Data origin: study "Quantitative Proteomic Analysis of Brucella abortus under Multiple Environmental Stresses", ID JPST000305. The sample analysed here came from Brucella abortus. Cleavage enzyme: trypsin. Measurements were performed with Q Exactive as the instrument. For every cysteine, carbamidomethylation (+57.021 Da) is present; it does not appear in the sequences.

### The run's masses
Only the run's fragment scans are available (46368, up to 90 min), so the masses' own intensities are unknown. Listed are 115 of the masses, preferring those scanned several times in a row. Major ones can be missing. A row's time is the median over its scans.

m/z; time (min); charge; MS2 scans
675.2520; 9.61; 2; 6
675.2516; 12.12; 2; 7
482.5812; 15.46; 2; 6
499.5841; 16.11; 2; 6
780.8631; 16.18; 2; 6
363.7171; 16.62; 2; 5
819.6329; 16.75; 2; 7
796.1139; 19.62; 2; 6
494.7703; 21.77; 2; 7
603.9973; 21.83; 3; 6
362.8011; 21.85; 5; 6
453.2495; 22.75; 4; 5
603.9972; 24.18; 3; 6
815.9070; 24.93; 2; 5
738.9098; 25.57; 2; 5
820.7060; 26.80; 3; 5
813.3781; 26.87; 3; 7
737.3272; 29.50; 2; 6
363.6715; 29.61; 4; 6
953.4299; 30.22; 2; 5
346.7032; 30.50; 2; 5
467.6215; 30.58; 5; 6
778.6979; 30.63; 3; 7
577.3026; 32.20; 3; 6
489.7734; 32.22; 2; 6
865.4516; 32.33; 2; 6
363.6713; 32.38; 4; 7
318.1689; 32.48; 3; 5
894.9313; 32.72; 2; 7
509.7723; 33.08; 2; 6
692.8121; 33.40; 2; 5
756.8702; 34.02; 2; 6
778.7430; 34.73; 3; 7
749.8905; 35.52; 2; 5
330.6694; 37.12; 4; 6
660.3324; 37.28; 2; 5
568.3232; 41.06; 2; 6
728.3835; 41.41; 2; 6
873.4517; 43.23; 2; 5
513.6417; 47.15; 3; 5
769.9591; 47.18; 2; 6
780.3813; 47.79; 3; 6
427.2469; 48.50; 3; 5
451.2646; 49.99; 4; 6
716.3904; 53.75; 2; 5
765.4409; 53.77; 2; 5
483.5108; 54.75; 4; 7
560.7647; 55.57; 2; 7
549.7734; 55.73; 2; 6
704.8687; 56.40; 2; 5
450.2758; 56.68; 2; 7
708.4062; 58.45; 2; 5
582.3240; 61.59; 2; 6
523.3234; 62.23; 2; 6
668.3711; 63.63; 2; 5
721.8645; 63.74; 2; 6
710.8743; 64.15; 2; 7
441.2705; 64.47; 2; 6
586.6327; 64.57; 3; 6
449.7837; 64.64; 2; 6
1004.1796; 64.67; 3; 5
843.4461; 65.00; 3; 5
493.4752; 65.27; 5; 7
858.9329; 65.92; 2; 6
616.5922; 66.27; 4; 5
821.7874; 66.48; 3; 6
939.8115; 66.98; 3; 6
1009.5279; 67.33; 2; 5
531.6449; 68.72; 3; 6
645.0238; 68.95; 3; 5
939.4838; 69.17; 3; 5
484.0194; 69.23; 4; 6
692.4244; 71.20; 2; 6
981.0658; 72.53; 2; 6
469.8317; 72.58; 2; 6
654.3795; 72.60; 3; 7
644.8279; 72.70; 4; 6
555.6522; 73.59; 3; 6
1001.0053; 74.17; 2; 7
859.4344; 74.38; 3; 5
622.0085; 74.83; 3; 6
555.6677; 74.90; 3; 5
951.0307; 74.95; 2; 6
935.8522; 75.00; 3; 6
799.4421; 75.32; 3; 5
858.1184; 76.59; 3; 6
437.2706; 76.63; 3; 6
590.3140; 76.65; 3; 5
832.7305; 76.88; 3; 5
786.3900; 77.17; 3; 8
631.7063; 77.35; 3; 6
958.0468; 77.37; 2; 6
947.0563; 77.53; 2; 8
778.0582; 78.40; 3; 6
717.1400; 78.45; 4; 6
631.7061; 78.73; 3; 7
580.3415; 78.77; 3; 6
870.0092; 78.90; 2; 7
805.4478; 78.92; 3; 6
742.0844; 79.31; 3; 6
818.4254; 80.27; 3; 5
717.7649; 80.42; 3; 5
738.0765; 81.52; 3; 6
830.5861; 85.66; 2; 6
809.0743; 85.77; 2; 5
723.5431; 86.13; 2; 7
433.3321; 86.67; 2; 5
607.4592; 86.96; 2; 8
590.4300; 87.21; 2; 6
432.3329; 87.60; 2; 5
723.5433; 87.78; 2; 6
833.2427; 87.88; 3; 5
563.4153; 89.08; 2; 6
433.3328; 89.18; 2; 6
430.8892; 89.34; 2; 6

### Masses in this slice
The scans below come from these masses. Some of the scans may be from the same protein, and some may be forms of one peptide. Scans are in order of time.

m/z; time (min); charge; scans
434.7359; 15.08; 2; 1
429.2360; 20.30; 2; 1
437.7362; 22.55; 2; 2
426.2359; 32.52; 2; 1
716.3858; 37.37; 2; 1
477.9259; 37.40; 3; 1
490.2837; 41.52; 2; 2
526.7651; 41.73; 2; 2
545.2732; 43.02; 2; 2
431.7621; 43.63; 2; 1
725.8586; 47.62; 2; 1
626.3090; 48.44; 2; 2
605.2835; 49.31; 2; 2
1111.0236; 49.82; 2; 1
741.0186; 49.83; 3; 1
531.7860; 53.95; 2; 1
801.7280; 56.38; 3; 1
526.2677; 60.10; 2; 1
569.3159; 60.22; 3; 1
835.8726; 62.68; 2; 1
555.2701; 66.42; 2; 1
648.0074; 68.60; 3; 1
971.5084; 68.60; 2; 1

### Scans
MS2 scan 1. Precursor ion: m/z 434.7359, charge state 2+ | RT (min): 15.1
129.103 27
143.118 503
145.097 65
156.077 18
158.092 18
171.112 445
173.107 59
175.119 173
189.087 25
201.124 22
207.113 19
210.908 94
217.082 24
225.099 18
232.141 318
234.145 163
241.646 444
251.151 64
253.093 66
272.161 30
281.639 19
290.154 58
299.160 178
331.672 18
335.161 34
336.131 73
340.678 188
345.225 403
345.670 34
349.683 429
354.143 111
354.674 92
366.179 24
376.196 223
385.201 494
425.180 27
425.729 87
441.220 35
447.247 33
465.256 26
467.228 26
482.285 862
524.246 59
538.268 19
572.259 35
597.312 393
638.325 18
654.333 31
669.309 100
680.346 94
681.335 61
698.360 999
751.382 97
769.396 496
Hits: {"VATDHLGR": 0.99}
Source protein: Carbohydrate kinase, PfkB family (BruAb1_0165, Q57FK7)
Peaks accounted for: 143.118 [a2] | 158.092 [y1-NH3] | 171.112 [b2] | 175.119 [y1] | 189.087 [internal TD-CO] | 217.082 [internal TD] | 225.099 [internal DH-CO] | 232.141 [y2] | 241.646 [y4²⁺] | 251.151 [internal HL] | 253.093 [internal DH] | 272.161 [b3] | 290.154 [y5-H2O²⁺] | 299.160 [y5²⁺] | 336.131 [internal TDH-H2O] | 340.678 [y6-H2O²⁺] | 345.225 [y3] | 349.683 [y6²⁺] | 354.143 [internal TDH] | 366.179 [internal DHL] | 376.196 [y7-H2O²⁺] | 385.201 [y7²⁺] | 425.180 [internal ATDH] | 425.729 [precursor-H2O²⁺] | 465.256 [y4-NH3] | 467.228 [internal TDHL] | 482.285 [y4] | 524.246 [b5] | 597.312 [y5] | 680.346 [y6-H2O] | 681.335 [y6-NH3] | 698.360 [y6] | 751.382 [y7-H2O] | 769.396 [y7]

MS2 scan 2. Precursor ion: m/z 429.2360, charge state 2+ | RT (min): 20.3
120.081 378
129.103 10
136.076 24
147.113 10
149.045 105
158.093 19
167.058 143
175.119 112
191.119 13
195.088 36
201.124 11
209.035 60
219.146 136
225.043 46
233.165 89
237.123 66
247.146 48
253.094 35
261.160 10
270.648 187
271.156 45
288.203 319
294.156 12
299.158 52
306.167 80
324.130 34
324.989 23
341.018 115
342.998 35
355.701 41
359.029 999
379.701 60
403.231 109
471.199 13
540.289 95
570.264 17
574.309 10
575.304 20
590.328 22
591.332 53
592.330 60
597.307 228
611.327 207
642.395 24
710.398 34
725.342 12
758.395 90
Hits: {"VFAHDIR": 0.99}
Source protein: Carbohydrate kinase, PfkB family (BruAb1_0165, Q57FK7)
Peaks accounted for: 120.081 [F immonium] | 158.093 [y1-NH3] | 175.119 [y1] | 247.146 [b2] | 253.094 [internal HD] | 270.648 [y4²⁺] | 288.203 [y2] | 306.167 [y5²⁺] | 324.130 [internal AHD] | 379.701 [y6²⁺] | 403.231 [y3] | 471.199 [internal FAHD] | 540.289 [y4] | 570.264 [b5] | 611.327 [y5] | 758.395 [y6]

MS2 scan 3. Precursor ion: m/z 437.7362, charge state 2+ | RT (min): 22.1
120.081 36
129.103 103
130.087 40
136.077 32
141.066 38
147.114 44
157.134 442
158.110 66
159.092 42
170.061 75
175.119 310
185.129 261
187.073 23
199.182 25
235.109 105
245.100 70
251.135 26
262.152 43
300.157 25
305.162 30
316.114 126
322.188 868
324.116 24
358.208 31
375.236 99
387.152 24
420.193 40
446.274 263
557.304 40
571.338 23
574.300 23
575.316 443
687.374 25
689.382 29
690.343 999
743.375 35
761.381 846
Hits: {"IADEALSR": 0.99}
Source protein: Holliday junction branch migration complex subunit RuvB (ruvB, Q57BH8)
Peaks accounted for: 157.134 [a2] | 175.119 [y1] | 185.129 [b2] | 187.073 [internal AD] | 262.152 [y2] | 300.157 [b3] | 316.114 [internal ADE] | 358.208 [y3-NH3] | 375.236 [y3] | 387.152 [internal ADEA] | 446.274 [y4] | 557.304 [y5-H2O] | 575.316 [y5] | 690.343 [y6] | 743.375 [y7-H2O] | 761.381 [y7]

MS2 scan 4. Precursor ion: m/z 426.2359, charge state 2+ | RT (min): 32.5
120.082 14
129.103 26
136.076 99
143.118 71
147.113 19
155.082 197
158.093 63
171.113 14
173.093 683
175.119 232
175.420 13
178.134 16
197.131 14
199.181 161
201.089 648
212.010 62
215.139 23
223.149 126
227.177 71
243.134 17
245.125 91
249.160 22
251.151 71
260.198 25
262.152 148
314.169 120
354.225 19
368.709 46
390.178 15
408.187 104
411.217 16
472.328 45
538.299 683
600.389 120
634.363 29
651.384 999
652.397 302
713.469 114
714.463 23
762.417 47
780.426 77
Hits: {"AELLYSR": 0.99}
Source protein: Carbohydrate kinase, PfkB family (BruAb1_0165, Q57FK7)
Peaks accounted for: 136.076 [Y immonium] | 158.093 [y1-NH3] | 173.093 [a2] | 175.119 [y1] | 199.181 [internal LL-CO] | 201.089 [b2] | 215.139 [internal EL-CO] | 227.177 [internal LL] | 243.134 [internal EL] | 245.125 [y2-NH3] | 262.152 [y2] | 314.169 [b3] | 408.187 [y3-NH3] | 538.299 [y4] | 634.363 [y5-NH3] | 651.384 [y5] | 762.417 [y6-H2O] | 780.426 [y6]

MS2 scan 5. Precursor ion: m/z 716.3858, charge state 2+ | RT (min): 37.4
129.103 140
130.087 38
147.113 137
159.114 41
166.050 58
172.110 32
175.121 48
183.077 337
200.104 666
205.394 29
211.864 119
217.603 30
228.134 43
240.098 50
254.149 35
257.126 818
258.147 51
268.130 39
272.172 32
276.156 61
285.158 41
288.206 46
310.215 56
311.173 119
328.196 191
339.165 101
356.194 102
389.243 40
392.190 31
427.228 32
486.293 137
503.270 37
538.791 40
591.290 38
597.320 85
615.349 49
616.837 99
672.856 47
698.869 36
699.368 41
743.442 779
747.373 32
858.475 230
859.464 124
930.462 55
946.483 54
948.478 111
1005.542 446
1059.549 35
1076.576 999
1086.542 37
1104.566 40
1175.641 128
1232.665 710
Hits: {"AQGVAFDTRPLEK": 0.99}
Source protein: Carbohydrate kinase, PfkB family (BruAb1_0165, Q57FK7)
Peaks accounted for: 129.103 [y1-H2O] | 130.087 [y1-NH3] | 147.113 [y1] | 172.110 [a2] | 183.077 [b2-NH3] | 200.104 [b2] | 228.134 [internal GVA] | 240.098 [b3-NH3] | 257.126 [b3] | 258.147 [y2-H2O] | 276.156 [y2] | 285.158 [internal QGV] | 339.165 [b4-NH3] | 356.194 [b4] | 389.243 [y3] | 427.228 [b5] | 486.293 [y4] | 503.270 [y8²⁺] | 538.791 [y9²⁺] | 616.837 [y11²⁺] | 743.442 [y6] | 858.475 [y7] | 946.483 [b9] | 1005.542 [y8] | 1059.549 [y9-NH3] | 1076.576 [y9] | 1175.641 [y10] | 1232.665 [y11]

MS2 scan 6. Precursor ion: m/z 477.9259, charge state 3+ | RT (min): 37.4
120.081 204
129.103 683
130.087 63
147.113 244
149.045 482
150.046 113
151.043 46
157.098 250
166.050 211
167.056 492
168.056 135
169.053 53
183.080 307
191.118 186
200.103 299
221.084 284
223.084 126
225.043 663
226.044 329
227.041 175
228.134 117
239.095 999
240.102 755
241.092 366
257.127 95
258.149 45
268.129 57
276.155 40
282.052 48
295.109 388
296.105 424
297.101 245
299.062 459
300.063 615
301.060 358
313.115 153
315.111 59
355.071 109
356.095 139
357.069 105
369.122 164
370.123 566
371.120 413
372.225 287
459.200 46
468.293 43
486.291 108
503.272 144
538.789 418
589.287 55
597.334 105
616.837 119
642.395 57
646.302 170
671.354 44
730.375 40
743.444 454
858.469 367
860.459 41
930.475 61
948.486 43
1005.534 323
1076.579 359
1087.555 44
Same neutral mass as scan 5, at another charge and at about the same time. Shared peaks include scan 5's y4, y6, y7, y8, y8²⁺, y9, y9²⁺ and y11²⁺.
Hits: {"AQGVAFDTRPLEK": 0.99}
Source protein: Carbohydrate kinase, PfkB family (BruAb1_0165, Q57FK7)
Peaks accounted for: 120.081 [F immonium] | 129.103 [y1-H2O] | 130.087 [y1-NH3] | 147.113 [y1] | 200.103 [b2] | 228.134 [internal GVA] | 240.102 [b3-NH3] | 257.127 [b3] | 258.149 [y2-H2O] | 276.155 [y2] | 372.225 [y6²⁺] | 468.293 [internal TRPL] | 486.291 [y4] | 503.272 [y8²⁺] | 538.789 [y9²⁺] | 616.837 [y11²⁺] | 642.395 [y5] | 743.444 [y6] | 858.469 [y7] | 1005.534 [y8] | 1076.579 [y9]

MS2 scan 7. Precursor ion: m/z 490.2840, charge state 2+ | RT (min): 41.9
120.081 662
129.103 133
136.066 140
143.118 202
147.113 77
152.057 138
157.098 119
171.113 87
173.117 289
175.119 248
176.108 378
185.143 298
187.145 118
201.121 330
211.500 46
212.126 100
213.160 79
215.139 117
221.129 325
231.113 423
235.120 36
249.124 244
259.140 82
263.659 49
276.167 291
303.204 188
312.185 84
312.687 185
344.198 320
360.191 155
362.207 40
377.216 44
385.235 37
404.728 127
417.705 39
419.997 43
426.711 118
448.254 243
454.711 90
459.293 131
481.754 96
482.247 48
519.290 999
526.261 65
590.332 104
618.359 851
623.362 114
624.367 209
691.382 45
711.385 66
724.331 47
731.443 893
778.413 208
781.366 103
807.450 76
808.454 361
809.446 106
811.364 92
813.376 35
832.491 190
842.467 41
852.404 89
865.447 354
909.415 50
Hits: {"FTLVAATTR": 0.99}
Source protein: Holliday junction branch migration complex subunit RuvB (ruvB, Q57BH8)
Peaks accounted for: 120.081 [F immonium] | 143.118 [internal VA-CO] | 171.113 [internal VA] | 175.119 [y1] | 187.145 [internal TL-CO] | 213.160 [internal LV] | 215.139 [internal TL] | 221.129 [a2] | 231.113 [b2-H2O] | 249.124 [b2] | 259.140 [y2-NH3] | 276.167 [y2] | 344.198 [b3-H2O] | 360.191 [y3-NH3] | 362.207 [b3] | 377.216 [y3] | 448.254 [y4] | 519.290 [y5] | 618.359 [y6] | 731.443 [y7] | 832.491 [y8]

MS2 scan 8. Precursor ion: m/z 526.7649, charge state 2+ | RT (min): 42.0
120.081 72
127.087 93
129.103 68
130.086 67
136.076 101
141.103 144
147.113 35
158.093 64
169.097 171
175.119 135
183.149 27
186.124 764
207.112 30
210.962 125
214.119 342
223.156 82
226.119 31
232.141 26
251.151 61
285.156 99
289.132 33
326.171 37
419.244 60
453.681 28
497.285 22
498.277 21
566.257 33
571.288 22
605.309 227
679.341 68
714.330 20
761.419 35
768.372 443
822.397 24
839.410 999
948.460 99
Hits: {"NVAYGELMR": 0.99}
Source protein: Biopolymer transport protein ExbD (BruAb1_1654, Q57BL0)
Peaks accounted for: 136.076 [Y immonium] | 158.093 [y1-NH3] | 175.119 [y1] | 186.124 [a2] | 214.119 [b2] | 285.156 [b3] | 289.132 [y2-NH3] | 419.244 [y3] | 605.309 [y5] | 768.372 [y6] | 839.410 [y7]

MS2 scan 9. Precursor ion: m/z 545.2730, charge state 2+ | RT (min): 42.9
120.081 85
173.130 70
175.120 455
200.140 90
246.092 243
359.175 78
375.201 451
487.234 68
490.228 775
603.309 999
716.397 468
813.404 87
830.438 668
Hits: {"GAMNLIDAER": 0.99}
Source protein: Carbohydrate kinase, PfkB family (BruAb1_0165, Q57FK7)
Peaks accounted for: 175.120 [y1] | 246.092 [internal MN] | 359.175 [internal MNL] | 375.201 [y3] | 487.234 [b5] | 490.228 [y4] | 603.309 [y5] | 716.397 [y6] | 830.438 [y7]

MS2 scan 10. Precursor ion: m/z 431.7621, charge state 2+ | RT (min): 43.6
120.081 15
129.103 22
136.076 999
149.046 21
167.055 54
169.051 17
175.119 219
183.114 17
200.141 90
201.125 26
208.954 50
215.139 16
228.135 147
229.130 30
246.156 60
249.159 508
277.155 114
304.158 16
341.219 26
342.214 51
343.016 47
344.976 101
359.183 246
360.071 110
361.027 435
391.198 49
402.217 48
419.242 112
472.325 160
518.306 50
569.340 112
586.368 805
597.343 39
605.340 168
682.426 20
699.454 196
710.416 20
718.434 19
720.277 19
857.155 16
Hits: {"YLNIIAR": 0.99}
Source protein: Holliday junction branch migration complex subunit RuvB (ruvB, Q57BH8)
Peaks accounted for: 136.076 [Y immonium] | 175.119 [y1] | 200.141 [internal LN-CO] | 228.135 [internal LN] | 229.130 [y2-NH3] | 246.156 [y2] | 249.159 [a2] | 277.155 [b2] | 341.219 [internal LNI] | 342.214 [y3-NH3] | 391.198 [b3] | 472.325 [y4] | 569.340 [y5-NH3] | 586.368 [y5] | 682.426 [y6-NH3] | 699.454 [y6]

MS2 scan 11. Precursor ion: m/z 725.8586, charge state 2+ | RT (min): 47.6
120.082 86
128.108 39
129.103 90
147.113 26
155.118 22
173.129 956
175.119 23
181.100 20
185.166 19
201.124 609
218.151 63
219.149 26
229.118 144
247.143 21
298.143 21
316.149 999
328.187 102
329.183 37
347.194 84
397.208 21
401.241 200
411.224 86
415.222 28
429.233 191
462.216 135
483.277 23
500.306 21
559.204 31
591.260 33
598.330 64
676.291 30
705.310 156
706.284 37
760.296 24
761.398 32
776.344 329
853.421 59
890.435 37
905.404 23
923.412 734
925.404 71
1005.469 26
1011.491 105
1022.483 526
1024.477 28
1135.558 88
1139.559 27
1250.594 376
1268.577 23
Hits: {"TVDIVFANEDEAK": 0.99}
Source protein: Carbohydrate kinase, PfkB family (BruAb1_0165, Q57FK7)
Peaks accounted for: 120.082 [F immonium] | 129.103 [y1-H2O] | 147.113 [y1] | 173.129 [a2] | 201.124 [b2] | 218.151 [y2] | 219.149 [internal VF-CO] | 229.118 [internal DI] | 247.143 [internal VF] | 298.143 [b3-H2O] | 316.149 [b3] | 328.187 [internal VDI] | 329.183 [y3-H2O] | 347.194 [y3] | 401.241 [a4] | 411.224 [b4-H2O] | 429.233 [b4] | 462.216 [y4] | 591.260 [y5] | 705.310 [y6] | 776.344 [y7] | 905.404 [y8-H2O] | 923.412 [y8] | 1022.483 [y9] | 1135.558 [y10] | 1250.594 [y11]

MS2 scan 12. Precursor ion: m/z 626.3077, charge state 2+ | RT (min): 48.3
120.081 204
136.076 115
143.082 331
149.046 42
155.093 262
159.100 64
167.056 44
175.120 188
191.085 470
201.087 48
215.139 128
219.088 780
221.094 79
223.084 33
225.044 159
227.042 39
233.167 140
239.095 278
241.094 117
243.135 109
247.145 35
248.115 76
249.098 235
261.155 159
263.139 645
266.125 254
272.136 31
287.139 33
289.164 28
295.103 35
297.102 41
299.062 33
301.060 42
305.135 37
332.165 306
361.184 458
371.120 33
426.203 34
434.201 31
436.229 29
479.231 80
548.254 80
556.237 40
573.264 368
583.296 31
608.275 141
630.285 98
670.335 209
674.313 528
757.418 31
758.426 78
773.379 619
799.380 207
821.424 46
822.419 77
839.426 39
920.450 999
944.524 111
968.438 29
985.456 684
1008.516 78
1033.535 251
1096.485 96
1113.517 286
Hits: {"SMIFVTPDGER": 0.99}
Source protein: Carbohydrate kinase, PfkB family (BruAb1_0165, Q57FK7)
Peaks accounted for: 120.081 [F immonium] | 175.120 [y1] | 191.085 [a2] | 287.139 [y5²⁺] | 332.165 [b3] | 361.184 [y3] | 479.231 [b4] | 556.237 [y5-NH3] | 573.264 [y5] | 674.313 [y6] | 773.379 [y7] | 920.450 [y8] | 1033.535 [y9]

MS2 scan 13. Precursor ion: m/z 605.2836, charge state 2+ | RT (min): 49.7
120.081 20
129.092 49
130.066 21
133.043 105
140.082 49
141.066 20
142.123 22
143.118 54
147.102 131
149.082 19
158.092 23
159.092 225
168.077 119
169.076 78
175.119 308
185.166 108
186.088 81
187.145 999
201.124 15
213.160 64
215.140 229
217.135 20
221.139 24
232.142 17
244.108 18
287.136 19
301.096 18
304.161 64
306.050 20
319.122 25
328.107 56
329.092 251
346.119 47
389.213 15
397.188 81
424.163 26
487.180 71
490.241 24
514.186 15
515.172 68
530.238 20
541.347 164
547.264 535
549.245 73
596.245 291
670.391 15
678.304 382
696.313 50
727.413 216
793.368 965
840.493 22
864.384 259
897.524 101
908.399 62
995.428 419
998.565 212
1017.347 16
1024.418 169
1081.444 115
Hits: {"TLSDPFCVDR": 0.99}
Source protein: Carbohydrate kinase, PfkB family (BruAb1_0165, Q57FK7)
Peaks accounted for: 120.081 [F immonium] | 133.043 [C(cam) immonium] | 158.092 [y1-NH3] | 175.119 [y1] | 187.145 [a2] | 201.124 [internal LS] | 215.140 [b2] | 389.213 [y3] | 397.188 [y6²⁺] | 549.245 [y4] | 678.304 [y5-H2O] | 696.313 [y5] | 793.368 [y6] | 908.399 [y7] | 995.428 [y8]

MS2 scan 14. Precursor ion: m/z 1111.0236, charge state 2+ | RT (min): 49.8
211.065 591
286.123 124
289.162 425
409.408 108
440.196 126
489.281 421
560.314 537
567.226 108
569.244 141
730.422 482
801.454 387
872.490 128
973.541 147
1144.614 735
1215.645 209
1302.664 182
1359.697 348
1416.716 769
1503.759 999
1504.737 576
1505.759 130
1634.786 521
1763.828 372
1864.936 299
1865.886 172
Hits: {"MGPATEMSGGSAGNTAAGIASLGGR": 0.99}
Source protein: Carbohydrate kinase, PfkB family (BruAb1_0165, Q57FK7)
Peaks accounted for: 286.123 [b3] | 289.162 [y3] | 440.196 [b5-H2O] | 489.281 [y5] | 560.314 [y6] | 569.244 [b6-H2O] | 730.422 [y8] | 801.454 [y9] | 872.490 [y10] | 973.541 [y11] | 1144.614 [y13] | 1215.645 [y14] | 1302.664 [y15] | 1359.697 [y16] | 1416.716 [y17] | 1503.759 [y18] | 1634.786 [y19] | 1763.828 [y20]

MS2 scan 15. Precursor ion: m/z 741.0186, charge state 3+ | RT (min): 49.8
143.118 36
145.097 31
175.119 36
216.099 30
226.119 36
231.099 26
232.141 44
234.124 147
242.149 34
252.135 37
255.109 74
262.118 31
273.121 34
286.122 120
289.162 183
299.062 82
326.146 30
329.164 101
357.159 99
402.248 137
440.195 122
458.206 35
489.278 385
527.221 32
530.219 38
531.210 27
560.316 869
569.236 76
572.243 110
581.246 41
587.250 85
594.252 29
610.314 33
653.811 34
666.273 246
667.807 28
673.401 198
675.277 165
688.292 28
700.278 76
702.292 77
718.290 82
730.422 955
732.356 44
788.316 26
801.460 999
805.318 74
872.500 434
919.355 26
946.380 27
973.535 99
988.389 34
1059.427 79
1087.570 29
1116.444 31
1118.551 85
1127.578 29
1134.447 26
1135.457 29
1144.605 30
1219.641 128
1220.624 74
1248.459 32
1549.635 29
Same neutral mass as scan 14, in a different charge state and at about the same time. Recurring here: that scan's y3, y5, y6, y8, y9, y10, y11 and y13.
Hits: {"MGPATEMSGGSAGNTAAGIASLGGR": 0.99}
Source protein: Carbohydrate kinase, PfkB family (BruAb1_0165, Q57FK7)
Peaks accounted for: 175.119 [y1] | 216.099 [internal NT] | 226.119 [internal GPA] | 231.099 [internal TE] | 232.141 [y2] | 242.149 [internal AGI] | 255.109 [internal GNT-H2O] | 273.121 [internal GNT] | 286.122 [b3] | 289.162 [y3] | 329.164 [a4] | 357.159 [b4] | 402.248 [y4] | 440.195 [b5-H2O] | 458.206 [b5] | 489.278 [y5] | 560.316 [y6] | 569.236 [b6-H2O] | 587.250 [b6] | 673.401 [y7] | 700.278 [b7-H2O] | 718.290 [b7] | 730.422 [y8] | 801.460 [y9] | 805.318 [b8] | 872.500 [y10] | 919.355 [b10] | 973.535 [y11] | 988.389 [b11-H2O] | 1059.427 [b12-H2O] | 1116.444 [b13-H2O] | 1127.578 [y13-NH3] | 1134.447 [b13] | 1135.457 [b13 M+1] | 1144.605 [y13]

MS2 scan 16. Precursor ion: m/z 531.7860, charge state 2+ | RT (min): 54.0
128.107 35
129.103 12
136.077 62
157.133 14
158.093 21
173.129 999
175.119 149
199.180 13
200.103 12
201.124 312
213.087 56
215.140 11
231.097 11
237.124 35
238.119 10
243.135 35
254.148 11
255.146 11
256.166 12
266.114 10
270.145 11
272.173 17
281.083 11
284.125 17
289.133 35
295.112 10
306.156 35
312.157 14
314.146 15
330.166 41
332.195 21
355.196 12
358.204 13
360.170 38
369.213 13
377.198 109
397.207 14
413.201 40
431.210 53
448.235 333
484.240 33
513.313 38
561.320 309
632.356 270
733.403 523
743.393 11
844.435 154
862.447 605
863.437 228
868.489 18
Hits: {"SLETAIAAMR": 0.99}
Source protein: Carbohydrate kinase, PfkB family (BruAb1_0165, Q57FK7)
Peaks accounted for: 158.093 [y1-NH3] | 173.129 [a2] | 175.119 [y1] | 201.124 [b2] | 213.087 [internal ET-H2O] | 215.140 [internal LE-CO] | 231.097 [internal ET] | 243.135 [internal LE] | 256.166 [internal AIA] | 289.133 [y2-NH3] | 306.156 [y2] | 312.157 [b3-H2O] | 330.166 [b3] | 358.204 [y7-H2O²⁺] | 360.170 [y3-NH3] | 377.198 [y3] | 413.201 [b4-H2O] | 431.210 [b4] | 448.235 [y4] | 484.240 [b5-H2O] | 561.320 [y5] | 632.356 [y6] | 733.403 [y7] | 844.435 [y8-H2O] | 862.447 [y8]

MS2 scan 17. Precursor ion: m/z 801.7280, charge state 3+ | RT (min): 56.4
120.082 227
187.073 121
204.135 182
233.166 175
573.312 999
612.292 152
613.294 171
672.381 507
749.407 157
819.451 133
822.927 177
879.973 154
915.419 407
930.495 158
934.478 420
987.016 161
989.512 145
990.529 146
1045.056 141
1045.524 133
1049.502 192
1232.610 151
Hits: {"ADEDNTLRPQTLDDFVGQAAAR": 0.90}
Source protein: Holliday junction branch migration complex subunit RuvB (ruvB, Q57BH8)
Peaks accounted for: 120.082 [F immonium] | 187.073 [b2] | 573.312 [y6] | 612.292 [b11-H2O²⁺] | 672.381 [y7] | 819.451 [y8] | 822.927 [y15²⁺] | 915.419 [b8] | 934.478 [y9] | 987.016 [y18²⁺] | 1049.502 [y10]

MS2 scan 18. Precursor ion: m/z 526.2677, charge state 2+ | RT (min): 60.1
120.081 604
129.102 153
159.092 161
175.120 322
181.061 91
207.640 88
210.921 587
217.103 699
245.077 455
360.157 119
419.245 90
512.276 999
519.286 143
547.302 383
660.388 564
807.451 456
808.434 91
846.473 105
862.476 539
Hits: {"DEFLQLMR": 0.99}
Source protein: Carbohydrate kinase, PfkB family (BruAb1_0165, Q57FK7)
Peaks accounted for: 120.081 [F immonium] | 175.120 [y1] | 245.077 [b2] | 419.245 [y3] | 547.302 [y4] | 660.388 [y5] | 807.451 [y6]

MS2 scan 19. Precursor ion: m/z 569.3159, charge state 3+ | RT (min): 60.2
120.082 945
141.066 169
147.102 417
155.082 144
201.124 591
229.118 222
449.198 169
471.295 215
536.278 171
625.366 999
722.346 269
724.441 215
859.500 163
Hits: {"GEALDHVLFVGPPGLGK": 0.90}
Source protein: Holliday junction branch migration complex subunit RuvB (ruvB, Q57BH8)
Peaks accounted for: 120.082 [F immonium] | 155.082 [internal GP] | 201.124 [internal LD-CO] | 229.118 [internal LD] | 471.295 [y5] | 625.366 [y7] | 722.346 [b7] | 724.441 [y8]

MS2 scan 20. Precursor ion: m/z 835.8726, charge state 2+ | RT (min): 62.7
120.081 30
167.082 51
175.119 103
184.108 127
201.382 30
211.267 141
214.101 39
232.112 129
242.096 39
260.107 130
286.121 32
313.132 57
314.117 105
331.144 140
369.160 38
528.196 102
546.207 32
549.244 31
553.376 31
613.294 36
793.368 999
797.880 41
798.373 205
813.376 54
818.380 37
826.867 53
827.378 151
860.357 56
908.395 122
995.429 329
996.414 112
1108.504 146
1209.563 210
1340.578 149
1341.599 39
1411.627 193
Against scan 13, this peptide measures about 461.18 Da heavier. Recurring here: that scan's y1, y4, y6, y7 and y8.
Hits: {"QMAMTLSDPFCVDR": 0.99}
Source protein: Carbohydrate kinase, PfkB family (BruAb1_0165, Q57FK7)
Peaks accounted for: 120.081 [F immonium] | 175.119 [y1] | 232.112 [a2] | 242.096 [b2-H2O] | 260.107 [b2] | 313.132 [b3-H2O] | 314.117 [b3-NH3] | 331.144 [b3] | 546.207 [b5-NH3] | 549.244 [y4] | 793.368 [y6] | 826.867 [precursor-H2O²⁺] | 860.357 [b8-H2O] | 908.395 [y7] | 995.429 [y8] | 1108.504 [y9] | 1209.563 [y10] | 1340.578 [y11] | 1411.627 [y12]

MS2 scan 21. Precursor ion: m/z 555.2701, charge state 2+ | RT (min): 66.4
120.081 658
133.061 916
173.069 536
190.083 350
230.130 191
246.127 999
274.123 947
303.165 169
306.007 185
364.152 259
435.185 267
Hits: {"ATFDVLCIGN": 0.90}
Source protein: Carbohydrate kinase, PfkB family (BruAb1_0165, Q57FK7)
Peaks accounted for: 120.081 [F immonium] | 133.061 [y1] | 190.083 [y2] | 246.127 [internal LC-CO] | 274.123 [internal LC] | 303.165 [y3] | 364.152 [internal TFD] | 435.185 [b4]

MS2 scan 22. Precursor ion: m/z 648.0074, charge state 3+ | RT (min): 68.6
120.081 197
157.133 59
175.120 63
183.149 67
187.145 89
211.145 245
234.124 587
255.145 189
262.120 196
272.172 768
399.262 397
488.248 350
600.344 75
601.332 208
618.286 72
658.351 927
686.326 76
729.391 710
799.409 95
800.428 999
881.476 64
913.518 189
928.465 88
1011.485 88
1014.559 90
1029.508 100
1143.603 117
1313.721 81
Hits: {"NFGGGPVGIETIAAGLSEPR": 0.99}
Source protein: Holliday junction branch migration complex subunit RuvB (ruvB, Q57BH8)
Peaks accounted for: 120.081 [F immonium] | 175.120 [y1] | 234.124 [a2] | 255.145 [y2-NH3] | 262.120 [b2] | 272.172 [y2] | 488.248 [y4] | 601.332 [y5] | 658.351 [y6] | 686.326 [b8] | 729.391 [y7] | 799.409 [b9] | 800.428 [y8] | 913.518 [y9] | 928.465 [b10] | 1011.485 [b11-H2O] | 1014.559 [y10] | 1029.508 [b11] | 1143.603 [y11] | 1313.721 [y13]

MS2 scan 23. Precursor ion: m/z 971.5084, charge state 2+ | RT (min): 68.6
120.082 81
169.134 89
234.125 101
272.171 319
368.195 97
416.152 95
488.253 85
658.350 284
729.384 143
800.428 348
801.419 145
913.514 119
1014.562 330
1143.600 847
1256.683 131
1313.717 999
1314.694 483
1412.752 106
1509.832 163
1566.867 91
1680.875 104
The same neutral mass as scan 22, in a different charge state and at about the same time. The peaks in common include that scan's y4, y6, y7, y8, y9, y10, y11 and y13.
Hits: {"NFGGGPVGIETIAAGLSEPR": 0.99}
Source protein: Holliday junction branch migration complex subunit RuvB (ruvB, Q57BH8)
Peaks accounted for: 120.082 [F immonium] | 234.125 [a2] | 272.171 [y2] | 416.152 [b5-NH3] | 488.253 [y4] | 658.350 [y6] | 729.384 [y7] | 800.428 [y8] | 913.514 [y9] | 1014.562 [y10] | 1143.600 [y11] | 1256.683 [y12] | 1313.717 [y13] | 1412.752 [y14] | 1509.832 [y15] | 1566.867 [y16] | 1680.875 [y18]

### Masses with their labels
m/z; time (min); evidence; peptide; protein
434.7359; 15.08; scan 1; VATDHLGR; Carbohydrate kinase, PfkB family (Q57FK7)
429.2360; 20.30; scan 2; VFAHDIR; Carbohydrate kinase, PfkB family (Q57FK7)
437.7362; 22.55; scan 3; IADEALSR; ruvB
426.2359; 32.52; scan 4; AELLYSR; Carbohydrate kinase, PfkB family (Q57FK7)
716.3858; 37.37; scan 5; AQGVAFDTRPLEK; Carbohydrate kinase, PfkB family (Q57FK7)
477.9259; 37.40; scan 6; AQGVAFDTRPLEK; Carbohydrate kinase, PfkB family (Q57FK7)
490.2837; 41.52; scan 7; FTLVAATTR; ruvB
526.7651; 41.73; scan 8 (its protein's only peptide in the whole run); NVAYGELMR; Biopolymer transport protein ExbD (Q57BL0) (rests on one peptide)
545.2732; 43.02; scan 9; GAMNLIDAER; Carbohydrate kinase, PfkB family (Q57FK7)
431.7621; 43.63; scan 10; YLNIIAR; ruvB
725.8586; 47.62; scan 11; TVDIVFANEDEAK; Carbohydrate kinase, PfkB family (Q57FK7)
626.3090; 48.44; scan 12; SMIFVTPDGER; Carbohydrate kinase, PfkB family (Q57FK7)
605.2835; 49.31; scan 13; TLSDPFCVDR; Carbohydrate kinase, PfkB family (Q57FK7)
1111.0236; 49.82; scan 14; MGPATEMSGGSAGNTAAGIASLGGR; Carbohydrate kinase, PfkB family (Q57FK7)
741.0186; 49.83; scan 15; MGPATEMSGGSAGNTAAGIASLGGR; Carbohydrate kinase, PfkB family (Q57FK7)
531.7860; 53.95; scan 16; SLETAIAAMR; Carbohydrate kinase, PfkB family (Q57FK7)
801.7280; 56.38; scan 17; ADEDNTLRPQTLDDFVGQAAAR; ruvB
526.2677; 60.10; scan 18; DEFLQLMR; Carbohydrate kinase, PfkB family (Q57FK7)
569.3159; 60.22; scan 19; GEALDHVLFVGPPGLGK; ruvB
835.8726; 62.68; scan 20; QMAMTLSDPFCVDR; Carbohydrate kinase, PfkB family (Q57FK7)
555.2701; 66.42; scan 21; ATFDVLCIGN; Carbohydrate kinase, PfkB family (Q57FK7)
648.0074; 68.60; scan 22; NFGGGPVGIETIAAGLSEPR; ruvB
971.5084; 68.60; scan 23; NFGGGPVGIETIAAGLSEPR; ruvB

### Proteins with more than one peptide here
- Scans 1, 2, 4, 5, 6, 9, 11, 12, 13, 14, 15, 16, 18, 20 and 21: 13 peptides of Carbohydrate kinase, PfkB family (BruAb1_0165, Q57FK7). These scans cover residues 2-11, 33-74, 81-108, 115-125, 182-195, 198-205, 208-220 and 227-236 of its 330 residues.
- Scans 3, 7, 10, 17, 19, 22 and 23: 6 peptides of Holliday junction branch migration complex subunit RuvB (ruvB, Q57BH8). These scans cover residues 14-35, 49-65, 152-160, 243-250 and 265-291 of its 346 residues.